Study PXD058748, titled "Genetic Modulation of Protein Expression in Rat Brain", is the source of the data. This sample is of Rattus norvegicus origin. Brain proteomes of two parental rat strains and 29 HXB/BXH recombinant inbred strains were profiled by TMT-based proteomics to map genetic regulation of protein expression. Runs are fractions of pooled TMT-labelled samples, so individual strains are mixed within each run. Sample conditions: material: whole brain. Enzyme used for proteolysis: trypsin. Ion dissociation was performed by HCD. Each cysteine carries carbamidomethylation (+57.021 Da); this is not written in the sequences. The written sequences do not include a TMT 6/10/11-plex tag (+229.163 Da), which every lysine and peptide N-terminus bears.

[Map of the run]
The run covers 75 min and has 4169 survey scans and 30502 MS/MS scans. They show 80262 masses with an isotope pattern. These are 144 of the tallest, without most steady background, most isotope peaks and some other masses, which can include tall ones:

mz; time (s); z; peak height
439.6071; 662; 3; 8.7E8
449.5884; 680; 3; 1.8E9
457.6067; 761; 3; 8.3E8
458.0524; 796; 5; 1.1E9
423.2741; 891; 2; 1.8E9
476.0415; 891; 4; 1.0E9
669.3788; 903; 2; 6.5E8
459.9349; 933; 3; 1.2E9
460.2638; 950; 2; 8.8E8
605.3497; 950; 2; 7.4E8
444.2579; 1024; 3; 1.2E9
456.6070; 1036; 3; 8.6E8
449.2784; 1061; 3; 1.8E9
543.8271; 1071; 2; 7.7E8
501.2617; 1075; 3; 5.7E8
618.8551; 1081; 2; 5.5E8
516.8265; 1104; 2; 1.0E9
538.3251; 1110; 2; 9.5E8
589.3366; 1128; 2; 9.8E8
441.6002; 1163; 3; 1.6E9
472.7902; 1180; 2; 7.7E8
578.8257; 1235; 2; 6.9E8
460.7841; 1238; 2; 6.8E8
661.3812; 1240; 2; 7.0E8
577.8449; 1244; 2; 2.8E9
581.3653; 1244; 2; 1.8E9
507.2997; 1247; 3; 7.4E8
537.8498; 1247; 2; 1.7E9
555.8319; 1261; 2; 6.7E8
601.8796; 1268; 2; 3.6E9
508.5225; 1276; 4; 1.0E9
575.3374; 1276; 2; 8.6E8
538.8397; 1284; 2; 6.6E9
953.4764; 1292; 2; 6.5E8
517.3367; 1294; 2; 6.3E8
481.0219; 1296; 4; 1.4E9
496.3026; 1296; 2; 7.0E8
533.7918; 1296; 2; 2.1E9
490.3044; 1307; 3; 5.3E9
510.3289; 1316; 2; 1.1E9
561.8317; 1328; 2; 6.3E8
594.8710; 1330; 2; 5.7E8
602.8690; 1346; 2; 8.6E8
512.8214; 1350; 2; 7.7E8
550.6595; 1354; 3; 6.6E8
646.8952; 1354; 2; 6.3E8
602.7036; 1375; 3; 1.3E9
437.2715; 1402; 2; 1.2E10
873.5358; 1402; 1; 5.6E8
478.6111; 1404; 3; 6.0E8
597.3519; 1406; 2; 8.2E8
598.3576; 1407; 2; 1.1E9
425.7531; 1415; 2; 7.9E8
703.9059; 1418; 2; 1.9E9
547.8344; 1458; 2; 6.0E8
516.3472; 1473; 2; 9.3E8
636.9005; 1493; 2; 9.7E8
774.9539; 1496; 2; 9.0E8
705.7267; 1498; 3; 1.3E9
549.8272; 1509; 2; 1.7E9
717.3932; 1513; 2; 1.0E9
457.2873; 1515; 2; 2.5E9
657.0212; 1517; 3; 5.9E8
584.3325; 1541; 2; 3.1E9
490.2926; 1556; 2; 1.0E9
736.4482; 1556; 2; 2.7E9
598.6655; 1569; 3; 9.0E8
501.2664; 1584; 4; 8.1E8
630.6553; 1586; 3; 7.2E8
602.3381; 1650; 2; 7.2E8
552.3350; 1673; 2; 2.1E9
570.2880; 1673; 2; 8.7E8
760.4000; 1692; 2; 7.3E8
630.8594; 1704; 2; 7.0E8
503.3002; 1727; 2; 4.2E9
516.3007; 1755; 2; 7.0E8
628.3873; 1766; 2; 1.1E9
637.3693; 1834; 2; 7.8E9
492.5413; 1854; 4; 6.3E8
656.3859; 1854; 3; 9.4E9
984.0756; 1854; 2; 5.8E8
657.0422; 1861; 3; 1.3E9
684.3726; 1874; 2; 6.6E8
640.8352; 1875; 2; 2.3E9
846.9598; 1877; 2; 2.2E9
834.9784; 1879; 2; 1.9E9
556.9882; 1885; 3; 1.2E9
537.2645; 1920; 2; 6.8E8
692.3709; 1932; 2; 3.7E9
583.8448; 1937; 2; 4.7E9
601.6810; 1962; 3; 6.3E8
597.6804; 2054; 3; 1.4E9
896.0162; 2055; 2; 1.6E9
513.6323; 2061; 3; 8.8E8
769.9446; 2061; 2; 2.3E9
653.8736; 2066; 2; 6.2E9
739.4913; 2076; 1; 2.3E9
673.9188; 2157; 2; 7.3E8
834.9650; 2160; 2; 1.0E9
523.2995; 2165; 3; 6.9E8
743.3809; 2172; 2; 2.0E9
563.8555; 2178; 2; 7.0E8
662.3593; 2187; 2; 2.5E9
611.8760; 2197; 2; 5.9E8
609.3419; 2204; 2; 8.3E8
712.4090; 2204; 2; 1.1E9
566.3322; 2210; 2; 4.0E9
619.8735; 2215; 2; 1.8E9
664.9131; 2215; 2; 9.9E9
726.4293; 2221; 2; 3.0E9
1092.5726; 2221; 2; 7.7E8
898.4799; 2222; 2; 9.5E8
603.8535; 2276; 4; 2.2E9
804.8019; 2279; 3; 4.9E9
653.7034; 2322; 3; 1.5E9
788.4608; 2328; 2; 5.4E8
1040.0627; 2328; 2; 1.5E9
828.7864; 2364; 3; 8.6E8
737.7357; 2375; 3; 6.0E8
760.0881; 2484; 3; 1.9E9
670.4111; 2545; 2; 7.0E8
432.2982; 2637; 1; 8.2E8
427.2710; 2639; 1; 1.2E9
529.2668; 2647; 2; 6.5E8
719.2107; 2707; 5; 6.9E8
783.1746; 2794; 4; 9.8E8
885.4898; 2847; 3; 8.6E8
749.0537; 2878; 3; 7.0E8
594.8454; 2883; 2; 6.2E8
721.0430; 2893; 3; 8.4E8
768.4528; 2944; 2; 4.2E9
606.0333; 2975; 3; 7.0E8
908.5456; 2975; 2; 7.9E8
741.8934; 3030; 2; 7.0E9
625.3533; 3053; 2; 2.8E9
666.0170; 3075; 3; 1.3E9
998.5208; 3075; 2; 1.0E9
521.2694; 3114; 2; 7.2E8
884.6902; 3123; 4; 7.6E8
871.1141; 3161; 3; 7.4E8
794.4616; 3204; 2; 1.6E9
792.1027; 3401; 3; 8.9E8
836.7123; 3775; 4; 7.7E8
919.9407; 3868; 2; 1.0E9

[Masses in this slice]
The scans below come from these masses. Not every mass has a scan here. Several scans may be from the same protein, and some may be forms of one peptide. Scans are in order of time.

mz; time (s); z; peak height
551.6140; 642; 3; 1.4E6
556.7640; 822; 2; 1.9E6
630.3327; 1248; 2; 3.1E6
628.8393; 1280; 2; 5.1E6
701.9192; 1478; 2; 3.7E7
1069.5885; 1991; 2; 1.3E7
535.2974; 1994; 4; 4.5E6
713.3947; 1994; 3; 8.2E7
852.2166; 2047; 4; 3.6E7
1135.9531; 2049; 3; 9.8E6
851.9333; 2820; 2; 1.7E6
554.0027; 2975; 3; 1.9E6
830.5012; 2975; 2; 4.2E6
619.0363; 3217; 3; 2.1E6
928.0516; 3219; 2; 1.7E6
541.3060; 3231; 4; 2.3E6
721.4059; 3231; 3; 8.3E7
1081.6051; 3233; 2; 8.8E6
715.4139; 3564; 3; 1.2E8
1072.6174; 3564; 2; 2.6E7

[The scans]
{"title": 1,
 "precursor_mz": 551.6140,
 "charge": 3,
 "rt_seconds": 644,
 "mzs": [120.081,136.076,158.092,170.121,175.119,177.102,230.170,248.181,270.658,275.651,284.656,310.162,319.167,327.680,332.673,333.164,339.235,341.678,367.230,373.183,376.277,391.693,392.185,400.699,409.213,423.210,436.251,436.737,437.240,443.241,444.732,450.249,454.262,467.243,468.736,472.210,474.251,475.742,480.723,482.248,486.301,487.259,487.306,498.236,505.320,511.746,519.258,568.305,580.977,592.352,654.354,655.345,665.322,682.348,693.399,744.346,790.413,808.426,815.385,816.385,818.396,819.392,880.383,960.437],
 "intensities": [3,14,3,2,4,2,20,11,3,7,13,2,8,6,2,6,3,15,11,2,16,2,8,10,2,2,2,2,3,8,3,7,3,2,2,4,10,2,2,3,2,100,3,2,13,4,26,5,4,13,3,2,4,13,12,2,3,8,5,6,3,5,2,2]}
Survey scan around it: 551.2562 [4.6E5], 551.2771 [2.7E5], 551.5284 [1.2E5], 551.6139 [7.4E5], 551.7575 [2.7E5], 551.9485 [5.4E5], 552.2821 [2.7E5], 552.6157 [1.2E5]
Explained peaks:
376.277: y1
505.320: y2
592.352: y3
693.399: y4
808.426: y5
367.230: b1
454.262: b2
568.305: b3
284.656: b3^2
682.348: b4
341.678: b4^2
423.210: b5^2
960.437: b6
480.723: b6^2
487.306: y2-H2O
790.413: y5-H2O
436.251: b2-H2O
275.651: b3-H2O^2
665.322: b4-NH3
332.673: b4-H2O^2
333.164: b4-NH3^2
472.210: b6-NH3^2
339.235: a1
654.354: a4
136.076: immonium Y
230.170: intact tag
Call: HSNNYDTSEK (prob. 99%)
Source protein: Inositol polyphosphate 5-phosphatase K (Inpp5k, Q5XIU8)

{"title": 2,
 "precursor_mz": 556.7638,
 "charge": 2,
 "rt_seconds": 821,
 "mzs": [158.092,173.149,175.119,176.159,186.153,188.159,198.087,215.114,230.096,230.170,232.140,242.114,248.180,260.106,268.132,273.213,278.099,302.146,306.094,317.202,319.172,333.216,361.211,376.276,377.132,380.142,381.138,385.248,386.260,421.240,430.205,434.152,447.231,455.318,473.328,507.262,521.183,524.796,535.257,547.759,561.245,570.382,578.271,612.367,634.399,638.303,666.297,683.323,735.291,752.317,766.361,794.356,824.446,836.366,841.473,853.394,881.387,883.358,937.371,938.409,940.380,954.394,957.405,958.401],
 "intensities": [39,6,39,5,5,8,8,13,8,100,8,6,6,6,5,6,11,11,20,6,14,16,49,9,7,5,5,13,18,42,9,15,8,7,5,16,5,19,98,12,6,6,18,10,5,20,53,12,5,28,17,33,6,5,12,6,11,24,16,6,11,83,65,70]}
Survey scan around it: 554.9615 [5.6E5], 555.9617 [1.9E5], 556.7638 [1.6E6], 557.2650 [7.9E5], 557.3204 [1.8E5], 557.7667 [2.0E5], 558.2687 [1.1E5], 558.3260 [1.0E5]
Explained peaks:
175.119: y1
232.140: y2
319.172: y3
752.317: y6
361.211: b1
794.356: b4
881.387: b5
938.409: b6
158.092: y1-NH3
215.114: y2-NH3
302.146: y3-NH3
735.291: y6-NH3
333.216: a1
766.361: a4
853.394: a5
547.759: prec-H2O^2
434.152: CLC internal
521.183: CLCS internal
230.170: intact tag
Call: MCLCSGR (prob. 45%); none of these (prob. 55%)
Source protein: Sirtuin 1 (Sirt1, A0A8I6B0Z5), if the peptide is right

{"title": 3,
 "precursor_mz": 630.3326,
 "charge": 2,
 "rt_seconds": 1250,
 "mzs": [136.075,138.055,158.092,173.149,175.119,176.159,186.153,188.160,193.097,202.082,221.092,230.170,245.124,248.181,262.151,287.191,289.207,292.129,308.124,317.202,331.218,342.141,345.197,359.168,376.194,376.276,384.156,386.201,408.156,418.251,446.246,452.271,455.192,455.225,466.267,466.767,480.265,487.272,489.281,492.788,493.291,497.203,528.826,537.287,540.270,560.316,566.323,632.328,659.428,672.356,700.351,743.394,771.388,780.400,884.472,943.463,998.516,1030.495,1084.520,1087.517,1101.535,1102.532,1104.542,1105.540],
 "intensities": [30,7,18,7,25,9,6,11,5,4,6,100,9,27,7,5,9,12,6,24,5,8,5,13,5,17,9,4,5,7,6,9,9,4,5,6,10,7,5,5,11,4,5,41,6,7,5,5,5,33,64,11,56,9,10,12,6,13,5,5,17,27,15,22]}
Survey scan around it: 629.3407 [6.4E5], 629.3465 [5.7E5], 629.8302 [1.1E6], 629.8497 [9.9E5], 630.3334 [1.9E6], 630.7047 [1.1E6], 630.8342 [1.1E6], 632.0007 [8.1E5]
Explained peaks:
175.119: y1
262.151: y2
376.194: y3
489.281: y4
560.316: y5
780.400: y7
943.463: y8
317.202: b1
480.265: b2
537.287: b3
700.351: b4
771.388: b5
884.472: b6
998.516: b7
158.092: y1-NH3
245.124: y2-NH3
359.168: y3-NH3
289.207: a1
452.271: a2
672.356: a4
743.394: a5
193.097: YG-CO internal
202.082: NS internal
221.092: YG internal
292.129: GYA internal
384.156: YGY internal
386.201: AINS internal
455.192: YGYA internal
136.075: immonium Y
230.170: intact tag
Call: SYGYAINSR (prob. 99%)
Source protein: Multiple inositol polyphosphate phosphatase 1 (Minpp1, O35217)

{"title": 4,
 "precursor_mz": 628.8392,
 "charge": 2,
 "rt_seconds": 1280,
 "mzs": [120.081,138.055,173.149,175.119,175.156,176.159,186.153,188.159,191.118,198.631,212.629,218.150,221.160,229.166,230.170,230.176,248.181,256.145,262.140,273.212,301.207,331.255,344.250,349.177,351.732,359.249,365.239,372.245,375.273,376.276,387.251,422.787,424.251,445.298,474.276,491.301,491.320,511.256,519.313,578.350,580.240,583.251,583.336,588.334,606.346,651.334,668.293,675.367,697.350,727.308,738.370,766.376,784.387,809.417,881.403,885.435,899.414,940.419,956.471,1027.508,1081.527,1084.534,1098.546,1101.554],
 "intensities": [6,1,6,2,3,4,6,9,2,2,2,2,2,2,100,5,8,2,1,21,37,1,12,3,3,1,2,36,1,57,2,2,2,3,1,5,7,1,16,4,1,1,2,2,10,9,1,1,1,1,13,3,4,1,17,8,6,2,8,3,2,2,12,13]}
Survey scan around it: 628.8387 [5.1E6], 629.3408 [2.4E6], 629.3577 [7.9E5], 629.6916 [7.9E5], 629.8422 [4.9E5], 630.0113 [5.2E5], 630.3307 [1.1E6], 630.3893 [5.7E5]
Explained peaks:
376.276: y1
491.301: y2
651.334: y3
738.370: y4
885.435: y5
956.471: y6
301.207: b1
372.245: b2
519.313: b3
606.346: b4
766.376: b5
881.403: b6
359.249: y1-NH3
474.276: y2-NH3
588.334: b4-H2O
273.212: a1
344.250: a2
491.320: a3
578.350: a4
120.081: immonium F
230.170: intact tag
Call: AAFSCDK (prob. 99%)
Source protein: Glyceraldehyde-3-phosphate dehydrogenase (Gapdh, P04797)

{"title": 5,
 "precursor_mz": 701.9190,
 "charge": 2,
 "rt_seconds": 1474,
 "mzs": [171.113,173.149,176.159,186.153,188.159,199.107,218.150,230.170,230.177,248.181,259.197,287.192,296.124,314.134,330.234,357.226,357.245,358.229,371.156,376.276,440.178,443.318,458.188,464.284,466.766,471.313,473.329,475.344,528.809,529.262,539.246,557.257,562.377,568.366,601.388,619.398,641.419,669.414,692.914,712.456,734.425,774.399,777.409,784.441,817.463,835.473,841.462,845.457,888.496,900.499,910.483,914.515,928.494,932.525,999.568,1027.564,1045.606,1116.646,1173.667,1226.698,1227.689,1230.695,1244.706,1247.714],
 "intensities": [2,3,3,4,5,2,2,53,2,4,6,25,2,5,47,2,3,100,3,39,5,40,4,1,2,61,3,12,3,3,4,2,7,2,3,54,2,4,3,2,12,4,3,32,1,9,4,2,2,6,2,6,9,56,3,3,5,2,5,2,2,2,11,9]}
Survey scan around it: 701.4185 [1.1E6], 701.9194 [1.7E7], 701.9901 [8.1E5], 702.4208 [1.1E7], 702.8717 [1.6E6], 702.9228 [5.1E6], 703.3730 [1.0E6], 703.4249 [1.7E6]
Explained peaks:
376.276: y1
475.344: y2
562.377: y3
619.398: y4
734.425: y5
835.473: y6
932.525: y7
466.766: y7^2
1045.606: y8
1116.646: y9
287.192: b1
358.229: b2
471.313: b3
568.366: b4
669.414: b5
784.441: b6
841.462: b7
928.494: b8
1027.564: b9
601.388: y4-H2O
817.463: y6-H2O
914.515: y7-H2O
910.483: b8-H2O
259.197: a1
330.234: a2
443.318: a3
641.419: a5
900.499: a8
999.568: a9
692.914: prec-H2O^2
171.113: PT-CO internal
199.107: PT internal
296.124: PTD-H2O internal
314.134: PTD internal
371.156: PTDG internal
458.188: PTDGS internal
557.257: PTDGSV internal
230.170: intact tag
Call: GALPTDGSVK (prob. 99%)
Source protein: Protein sel-1 homolog 1 (Sel1l, Q80Z70)

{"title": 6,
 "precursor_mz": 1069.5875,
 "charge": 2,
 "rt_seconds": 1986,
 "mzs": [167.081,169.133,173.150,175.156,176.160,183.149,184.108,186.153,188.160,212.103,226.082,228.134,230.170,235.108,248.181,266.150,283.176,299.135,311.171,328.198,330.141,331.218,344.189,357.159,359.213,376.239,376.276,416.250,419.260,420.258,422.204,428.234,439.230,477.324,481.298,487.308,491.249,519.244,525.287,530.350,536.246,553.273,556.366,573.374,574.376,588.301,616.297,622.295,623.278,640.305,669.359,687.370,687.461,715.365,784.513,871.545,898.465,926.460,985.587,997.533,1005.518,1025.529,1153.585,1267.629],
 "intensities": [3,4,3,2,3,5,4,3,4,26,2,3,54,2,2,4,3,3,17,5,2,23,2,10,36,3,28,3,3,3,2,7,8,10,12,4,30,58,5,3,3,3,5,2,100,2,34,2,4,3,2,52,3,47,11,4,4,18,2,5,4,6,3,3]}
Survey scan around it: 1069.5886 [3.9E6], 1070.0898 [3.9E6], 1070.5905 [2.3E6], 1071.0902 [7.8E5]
Explained peaks:
376.276: y1
477.324: y2
574.376: y3
687.461: y4
784.513: y5
871.545: y6
985.587: y7
359.213: b1
519.244: b2
616.297: b3
715.365: b4
926.460: b6
1025.529: b7
1153.585: b8
1267.629: b9
556.366: y3-H2O
331.218: a1
491.249: a2
588.301: a3
687.370: a4
898.465: a6
997.533: a7
184.108: PN-CO internal
212.103: PN internal
228.134: VQ internal
299.135: NSP internal
311.171: VPN internal
330.141: QNS internal
357.159: CPV internal
439.230: PNVQ internal
553.273: PNVQN internal
640.305: PNVQNS internal
230.170: intact tag
Call: ECPVPNVQNSPIPTK (prob. 99%)
Source protein: AP2-associated protein kinase 1 (Aak1, P0C1X8)

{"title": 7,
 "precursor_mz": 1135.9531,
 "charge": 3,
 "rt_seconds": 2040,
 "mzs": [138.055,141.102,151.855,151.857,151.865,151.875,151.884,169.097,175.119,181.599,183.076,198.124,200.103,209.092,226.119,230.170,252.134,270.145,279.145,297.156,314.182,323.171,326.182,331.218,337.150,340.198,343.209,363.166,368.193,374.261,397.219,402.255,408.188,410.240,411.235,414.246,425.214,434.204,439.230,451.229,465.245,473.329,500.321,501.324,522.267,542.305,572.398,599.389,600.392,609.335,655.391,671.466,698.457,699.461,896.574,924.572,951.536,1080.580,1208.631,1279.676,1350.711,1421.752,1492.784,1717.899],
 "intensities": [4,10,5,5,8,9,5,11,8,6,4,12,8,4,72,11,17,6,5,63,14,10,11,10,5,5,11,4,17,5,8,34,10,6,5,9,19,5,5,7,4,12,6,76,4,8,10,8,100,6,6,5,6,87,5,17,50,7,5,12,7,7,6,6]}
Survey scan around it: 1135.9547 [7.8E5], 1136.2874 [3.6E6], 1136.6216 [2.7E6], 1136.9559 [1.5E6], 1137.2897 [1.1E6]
Explained peaks:
175.119: y1
343.209: y3
414.246: y4
542.305: y5
655.391: y6
951.536: y9
1080.580: y10
1208.631: y11
1279.676: y12
1350.711: y13
1421.752: y14
1492.784: y15
1717.899: y17
331.218: b1
402.255: b2
501.324: b3
600.392: b4
699.461: b5
924.572: b7
326.182: y3-NH3
397.219: y4-NH3
374.261: a2
473.329: a3
572.398: a4
671.466: a5
896.574: a7
141.102: PA-CO internal
169.097: PA internal
198.124: PQ-CO internal
200.103: QA internal
226.119: PQ internal
252.134: PAT-H2O internal
270.145: PAT internal
297.156: PQA internal
323.171: PQP internal
368.193: AQPA internal
410.240: PAQI internal
425.214: QPQA internal
439.230: PQAAA internal
451.229: PQPQ internal
522.267: PQPQA internal
609.335: PAQIQA internal
230.170: intact tag
Call: TAVVVPQPQAQPATAPQAAAAQEPAQIQAPAR (prob. 99%)
Source protein: a variant or close relative of AP2-associated protein kinase 1 (Aak1, P0C1X8)

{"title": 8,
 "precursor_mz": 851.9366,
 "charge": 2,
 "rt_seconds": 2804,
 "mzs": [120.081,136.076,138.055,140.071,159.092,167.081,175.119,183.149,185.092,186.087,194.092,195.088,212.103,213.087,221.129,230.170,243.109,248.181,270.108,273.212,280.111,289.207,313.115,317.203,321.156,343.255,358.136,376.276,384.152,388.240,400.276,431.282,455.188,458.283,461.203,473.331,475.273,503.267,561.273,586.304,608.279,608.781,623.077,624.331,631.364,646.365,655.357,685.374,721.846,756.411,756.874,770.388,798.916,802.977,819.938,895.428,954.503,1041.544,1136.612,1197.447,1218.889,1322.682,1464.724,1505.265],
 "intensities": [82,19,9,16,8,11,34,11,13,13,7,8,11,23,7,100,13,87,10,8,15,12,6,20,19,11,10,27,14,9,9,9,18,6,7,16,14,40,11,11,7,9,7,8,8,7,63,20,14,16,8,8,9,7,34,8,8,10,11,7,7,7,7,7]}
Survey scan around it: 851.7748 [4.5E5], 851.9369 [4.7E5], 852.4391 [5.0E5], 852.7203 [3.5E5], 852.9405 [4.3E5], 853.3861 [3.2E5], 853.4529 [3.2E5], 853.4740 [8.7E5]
Explained peaks:
175.119: y1
655.357: y5
770.388: y6
954.503: y8
317.203: b1
388.240: b2
503.267: b3
321.156: y2-NH3
1136.612: y10-CH4SO
1322.682: y12-CH4SO
586.304: b4-CH4SO
685.374: b5-CH4SO
756.411: b6-CH4SO
1041.544: b9-CH4SO
289.207: a1
475.273: a3
819.938: prec-CH4SO^2
120.081: immonium F
136.076: immonium Y
230.170: intact tag
Call: SADM(ox)VALDGFLYR (prob. 99%)
Source protein: Kelch repeat and BTB domain containing 11 (Kbtbd11, D4A5J1)

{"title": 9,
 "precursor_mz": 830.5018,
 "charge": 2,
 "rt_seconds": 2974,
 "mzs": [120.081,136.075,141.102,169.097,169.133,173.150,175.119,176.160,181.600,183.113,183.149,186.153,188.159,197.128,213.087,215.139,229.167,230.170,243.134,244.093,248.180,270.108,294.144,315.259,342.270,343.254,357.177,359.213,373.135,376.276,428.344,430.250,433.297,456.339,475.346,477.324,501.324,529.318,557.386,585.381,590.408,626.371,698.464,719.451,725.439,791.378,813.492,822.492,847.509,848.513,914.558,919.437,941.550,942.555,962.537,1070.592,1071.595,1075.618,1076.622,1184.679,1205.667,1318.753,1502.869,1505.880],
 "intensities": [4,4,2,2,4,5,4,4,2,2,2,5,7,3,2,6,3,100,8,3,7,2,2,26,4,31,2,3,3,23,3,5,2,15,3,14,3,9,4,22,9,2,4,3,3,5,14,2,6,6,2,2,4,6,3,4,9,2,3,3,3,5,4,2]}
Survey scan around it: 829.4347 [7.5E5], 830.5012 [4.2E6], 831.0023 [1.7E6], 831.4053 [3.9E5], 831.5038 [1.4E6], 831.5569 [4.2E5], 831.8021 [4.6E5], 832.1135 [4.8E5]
Explained peaks:
376.276: y1
477.324: y2
590.408: y3
719.451: y4
847.509: y5
962.537: y6
1075.618: y7
343.254: b1
456.339: b2
585.381: b3
698.464: b4
813.492: b5
941.550: b6
1070.592: b7
315.259: a1
428.344: a2
557.386: a3
197.128: LT-H2O internal
215.139: LT internal
243.134: LE internal
244.093: DQ internal
357.177: LDQ internal
373.135: DQE internal
230.170: intact tag
848.513: y5 iso1
Call: ILELDQELTK (prob. 99%)
Source protein: DNA repair protein RAD50 (Rad50, Q9JIL8)

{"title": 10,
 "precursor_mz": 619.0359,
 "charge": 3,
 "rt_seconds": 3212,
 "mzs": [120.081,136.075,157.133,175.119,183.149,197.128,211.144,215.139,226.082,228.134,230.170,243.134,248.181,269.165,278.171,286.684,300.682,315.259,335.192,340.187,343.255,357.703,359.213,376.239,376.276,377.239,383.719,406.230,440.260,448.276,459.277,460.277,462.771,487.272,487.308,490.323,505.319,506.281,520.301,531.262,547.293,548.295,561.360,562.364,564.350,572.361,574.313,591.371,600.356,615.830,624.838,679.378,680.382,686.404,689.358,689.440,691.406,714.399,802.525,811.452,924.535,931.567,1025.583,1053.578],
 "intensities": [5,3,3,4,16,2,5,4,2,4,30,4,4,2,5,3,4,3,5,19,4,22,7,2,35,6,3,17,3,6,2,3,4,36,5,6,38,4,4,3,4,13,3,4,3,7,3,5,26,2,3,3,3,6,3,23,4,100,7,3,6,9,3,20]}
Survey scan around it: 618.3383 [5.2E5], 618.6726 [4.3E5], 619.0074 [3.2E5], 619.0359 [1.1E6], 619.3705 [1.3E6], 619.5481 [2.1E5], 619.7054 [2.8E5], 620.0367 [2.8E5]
Explained peaks:
376.276: y1
505.319: y2
689.440: y4
802.525: y5
931.567: y6
359.213: b1
487.272: b2
600.356: b3
714.399: b4
811.452: b5
924.535: b6
1053.578: b7
487.308: y2-H2O
459.277: a2
572.361: a3
686.404: a4
1025.583: a7
183.149: PL-CO internal
211.144: PL internal
215.139: LE-CO internal
228.134: IN internal
243.134: LE internal
340.187: PLE internal
230.170: intact tag
Call: EQINPLEIALEK (prob. 99%)
Source protein: DNA repair protein RAD50 (Rad50, Q9JIL8)

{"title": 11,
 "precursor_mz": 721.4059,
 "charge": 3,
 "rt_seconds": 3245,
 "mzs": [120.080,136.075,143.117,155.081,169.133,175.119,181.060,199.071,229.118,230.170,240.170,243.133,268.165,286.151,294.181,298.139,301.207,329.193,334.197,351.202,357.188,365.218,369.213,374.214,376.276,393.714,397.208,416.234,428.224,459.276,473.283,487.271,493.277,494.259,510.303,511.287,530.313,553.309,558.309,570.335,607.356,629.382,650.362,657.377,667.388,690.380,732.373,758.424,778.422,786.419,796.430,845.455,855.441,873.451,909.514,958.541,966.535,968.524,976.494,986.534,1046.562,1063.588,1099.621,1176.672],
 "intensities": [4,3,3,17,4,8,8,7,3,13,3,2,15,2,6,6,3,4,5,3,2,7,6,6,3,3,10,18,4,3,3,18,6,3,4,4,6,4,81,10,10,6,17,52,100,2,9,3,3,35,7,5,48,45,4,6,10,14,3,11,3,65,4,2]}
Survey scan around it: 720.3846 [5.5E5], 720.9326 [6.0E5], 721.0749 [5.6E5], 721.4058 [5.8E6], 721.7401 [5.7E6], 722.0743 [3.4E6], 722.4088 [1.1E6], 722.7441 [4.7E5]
Explained peaks:
175.119: y1
374.214: y3
473.283: y4
570.335: y5
667.388: y6
334.197: y6^2
796.430: y7
909.514: y8
966.535: y9
1063.588: y10
1176.672: y11
301.207: b1
416.234: b2
487.271: b3
558.309: b4
657.377: b5
786.419: b6
873.451: b7
986.534: b8
1099.621: b9
286.151: y2-NH3
357.188: y3-NH3
553.309: y5-NH3
650.362: y6-NH3
778.422: y7-H2O
1046.562: y10-NH3
855.441: b7-H2O
968.524: b8-H2O
459.276: a3
530.313: a4
629.382: a5
758.424: a6
845.455: a7
958.541: a8
155.081: PG internal
229.118: VE internal
243.133: LE internal
268.165: IPG internal
294.181: PPV internal
365.218: PPVA internal
397.208: PGLE internal
493.277: PPVAQ internal
494.259: PGLEP internal
230.170: intact tag
Call: ADAAVESLIPGLEPPVAQR (prob. 99%)
Source protein: AP2-associated protein kinase 1 (Aak1, P0C1X8)

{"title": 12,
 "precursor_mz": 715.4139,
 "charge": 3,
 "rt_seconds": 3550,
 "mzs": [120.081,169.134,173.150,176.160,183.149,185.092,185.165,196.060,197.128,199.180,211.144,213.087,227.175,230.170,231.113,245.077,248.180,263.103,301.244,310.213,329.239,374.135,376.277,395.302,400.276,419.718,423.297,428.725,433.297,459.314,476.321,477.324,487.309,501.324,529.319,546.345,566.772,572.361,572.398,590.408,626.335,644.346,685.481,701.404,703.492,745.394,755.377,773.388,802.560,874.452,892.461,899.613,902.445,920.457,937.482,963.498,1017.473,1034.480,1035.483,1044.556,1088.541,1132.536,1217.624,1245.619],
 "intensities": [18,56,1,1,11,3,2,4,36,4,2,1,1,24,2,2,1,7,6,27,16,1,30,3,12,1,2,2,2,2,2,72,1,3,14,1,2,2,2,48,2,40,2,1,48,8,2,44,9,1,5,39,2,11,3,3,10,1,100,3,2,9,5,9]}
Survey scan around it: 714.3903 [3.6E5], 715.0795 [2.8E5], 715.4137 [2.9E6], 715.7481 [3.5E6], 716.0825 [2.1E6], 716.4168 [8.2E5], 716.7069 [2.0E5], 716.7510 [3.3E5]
Explained peaks:
376.277: y1
477.324: y2
590.408: y3
703.492: y4
802.560: y5
899.613: y6
329.239: b1
400.276: b2
529.319: b3
644.346: b4
773.388: b5
920.457: b6
1035.483: b7
1132.536: b8
1245.619: b9
459.314: y2-H2O
572.398: y3-H2O
685.481: y4-H2O
626.335: b4-H2O
755.377: b5-H2O
902.445: b6-H2O
1017.473: b7-H2O
301.244: a1
501.324: a3
745.394: a5
892.461: a6
1217.624: a9
169.134: PV-CO internal
183.149: PI-CO internal
185.092: DP-CO internal
197.128: PV internal
199.180: LI-CO internal
211.144: PI internal
213.087: DP internal
227.175: LI internal
245.077: ED internal
263.103: FD internal
310.213: IPV internal
423.297: IPVL internal
120.081: immonium F
230.170: intact tag
Call: VAEDEFDPIPVLITK (prob. 99%)
Source protein: AP2-associated protein kinase 1 (Aak1, P0C1X8)

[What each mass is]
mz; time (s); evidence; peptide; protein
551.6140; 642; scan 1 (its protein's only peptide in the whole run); HSNNYDTSEK; Inpp5k (rests on one peptide)
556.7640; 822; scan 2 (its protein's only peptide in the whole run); MCLCSGR (only a guess); Sirt1, if the peptide is right (rests on one peptide)
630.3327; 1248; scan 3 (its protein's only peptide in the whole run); SYGYAINSR; Minpp1 (rests on one peptide)
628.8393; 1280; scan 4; AAFSCDK; Gapdh
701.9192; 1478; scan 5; GALPTDGSVK; Sel1l
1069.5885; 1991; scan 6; ECPVPNVQNSPIPTK; Aak1
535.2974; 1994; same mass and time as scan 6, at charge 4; ECPVPNVQNSPIPTK; Aak1
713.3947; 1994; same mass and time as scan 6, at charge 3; ECPVPNVQNSPIPTK; Aak1
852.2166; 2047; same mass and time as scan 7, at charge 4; TAVVVPQPQAQPATAPQAAAAQEPAQIQAPAR; a variant or close relative of Aak1
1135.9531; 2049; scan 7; TAVVVPQPQAQPATAPQAAAAQEPAQIQAPAR; a variant or close relative of Aak1
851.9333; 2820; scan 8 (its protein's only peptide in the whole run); SADM(ox)VALDGFLYR; Kbtbd11 (rests on one peptide)
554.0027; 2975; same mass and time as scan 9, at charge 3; ILELDQELTK; Rad50
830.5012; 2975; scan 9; ILELDQELTK; Rad50
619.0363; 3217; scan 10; EQINPLEIALEK; Rad50
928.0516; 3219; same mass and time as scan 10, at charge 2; EQINPLEIALEK; Rad50
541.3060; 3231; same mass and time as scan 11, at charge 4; ADAAVESLIPGLEPPVAQR; Aak1
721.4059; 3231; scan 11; ADAAVESLIPGLEPPVAQR; Aak1
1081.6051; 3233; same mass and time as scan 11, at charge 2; ADAAVESLIPGLEPPVAQR; Aak1
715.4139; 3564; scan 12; VAEDEFDPIPVLITK; Aak1
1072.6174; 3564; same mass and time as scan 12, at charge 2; VAEDEFDPIPVLITK; Aak1

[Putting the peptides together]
- Scans 6, 7, 11 and 12: 4 peptides of AP2-associated protein kinase 1 (Aak1, P0C1X8) or of its close relatives.
- Scans 9 and 10: 2 peptides of DNA repair protein RAD50 (Rad50, Q9JIL8). These scans cover residues 474-483 and 910-921 of its 1312 residues.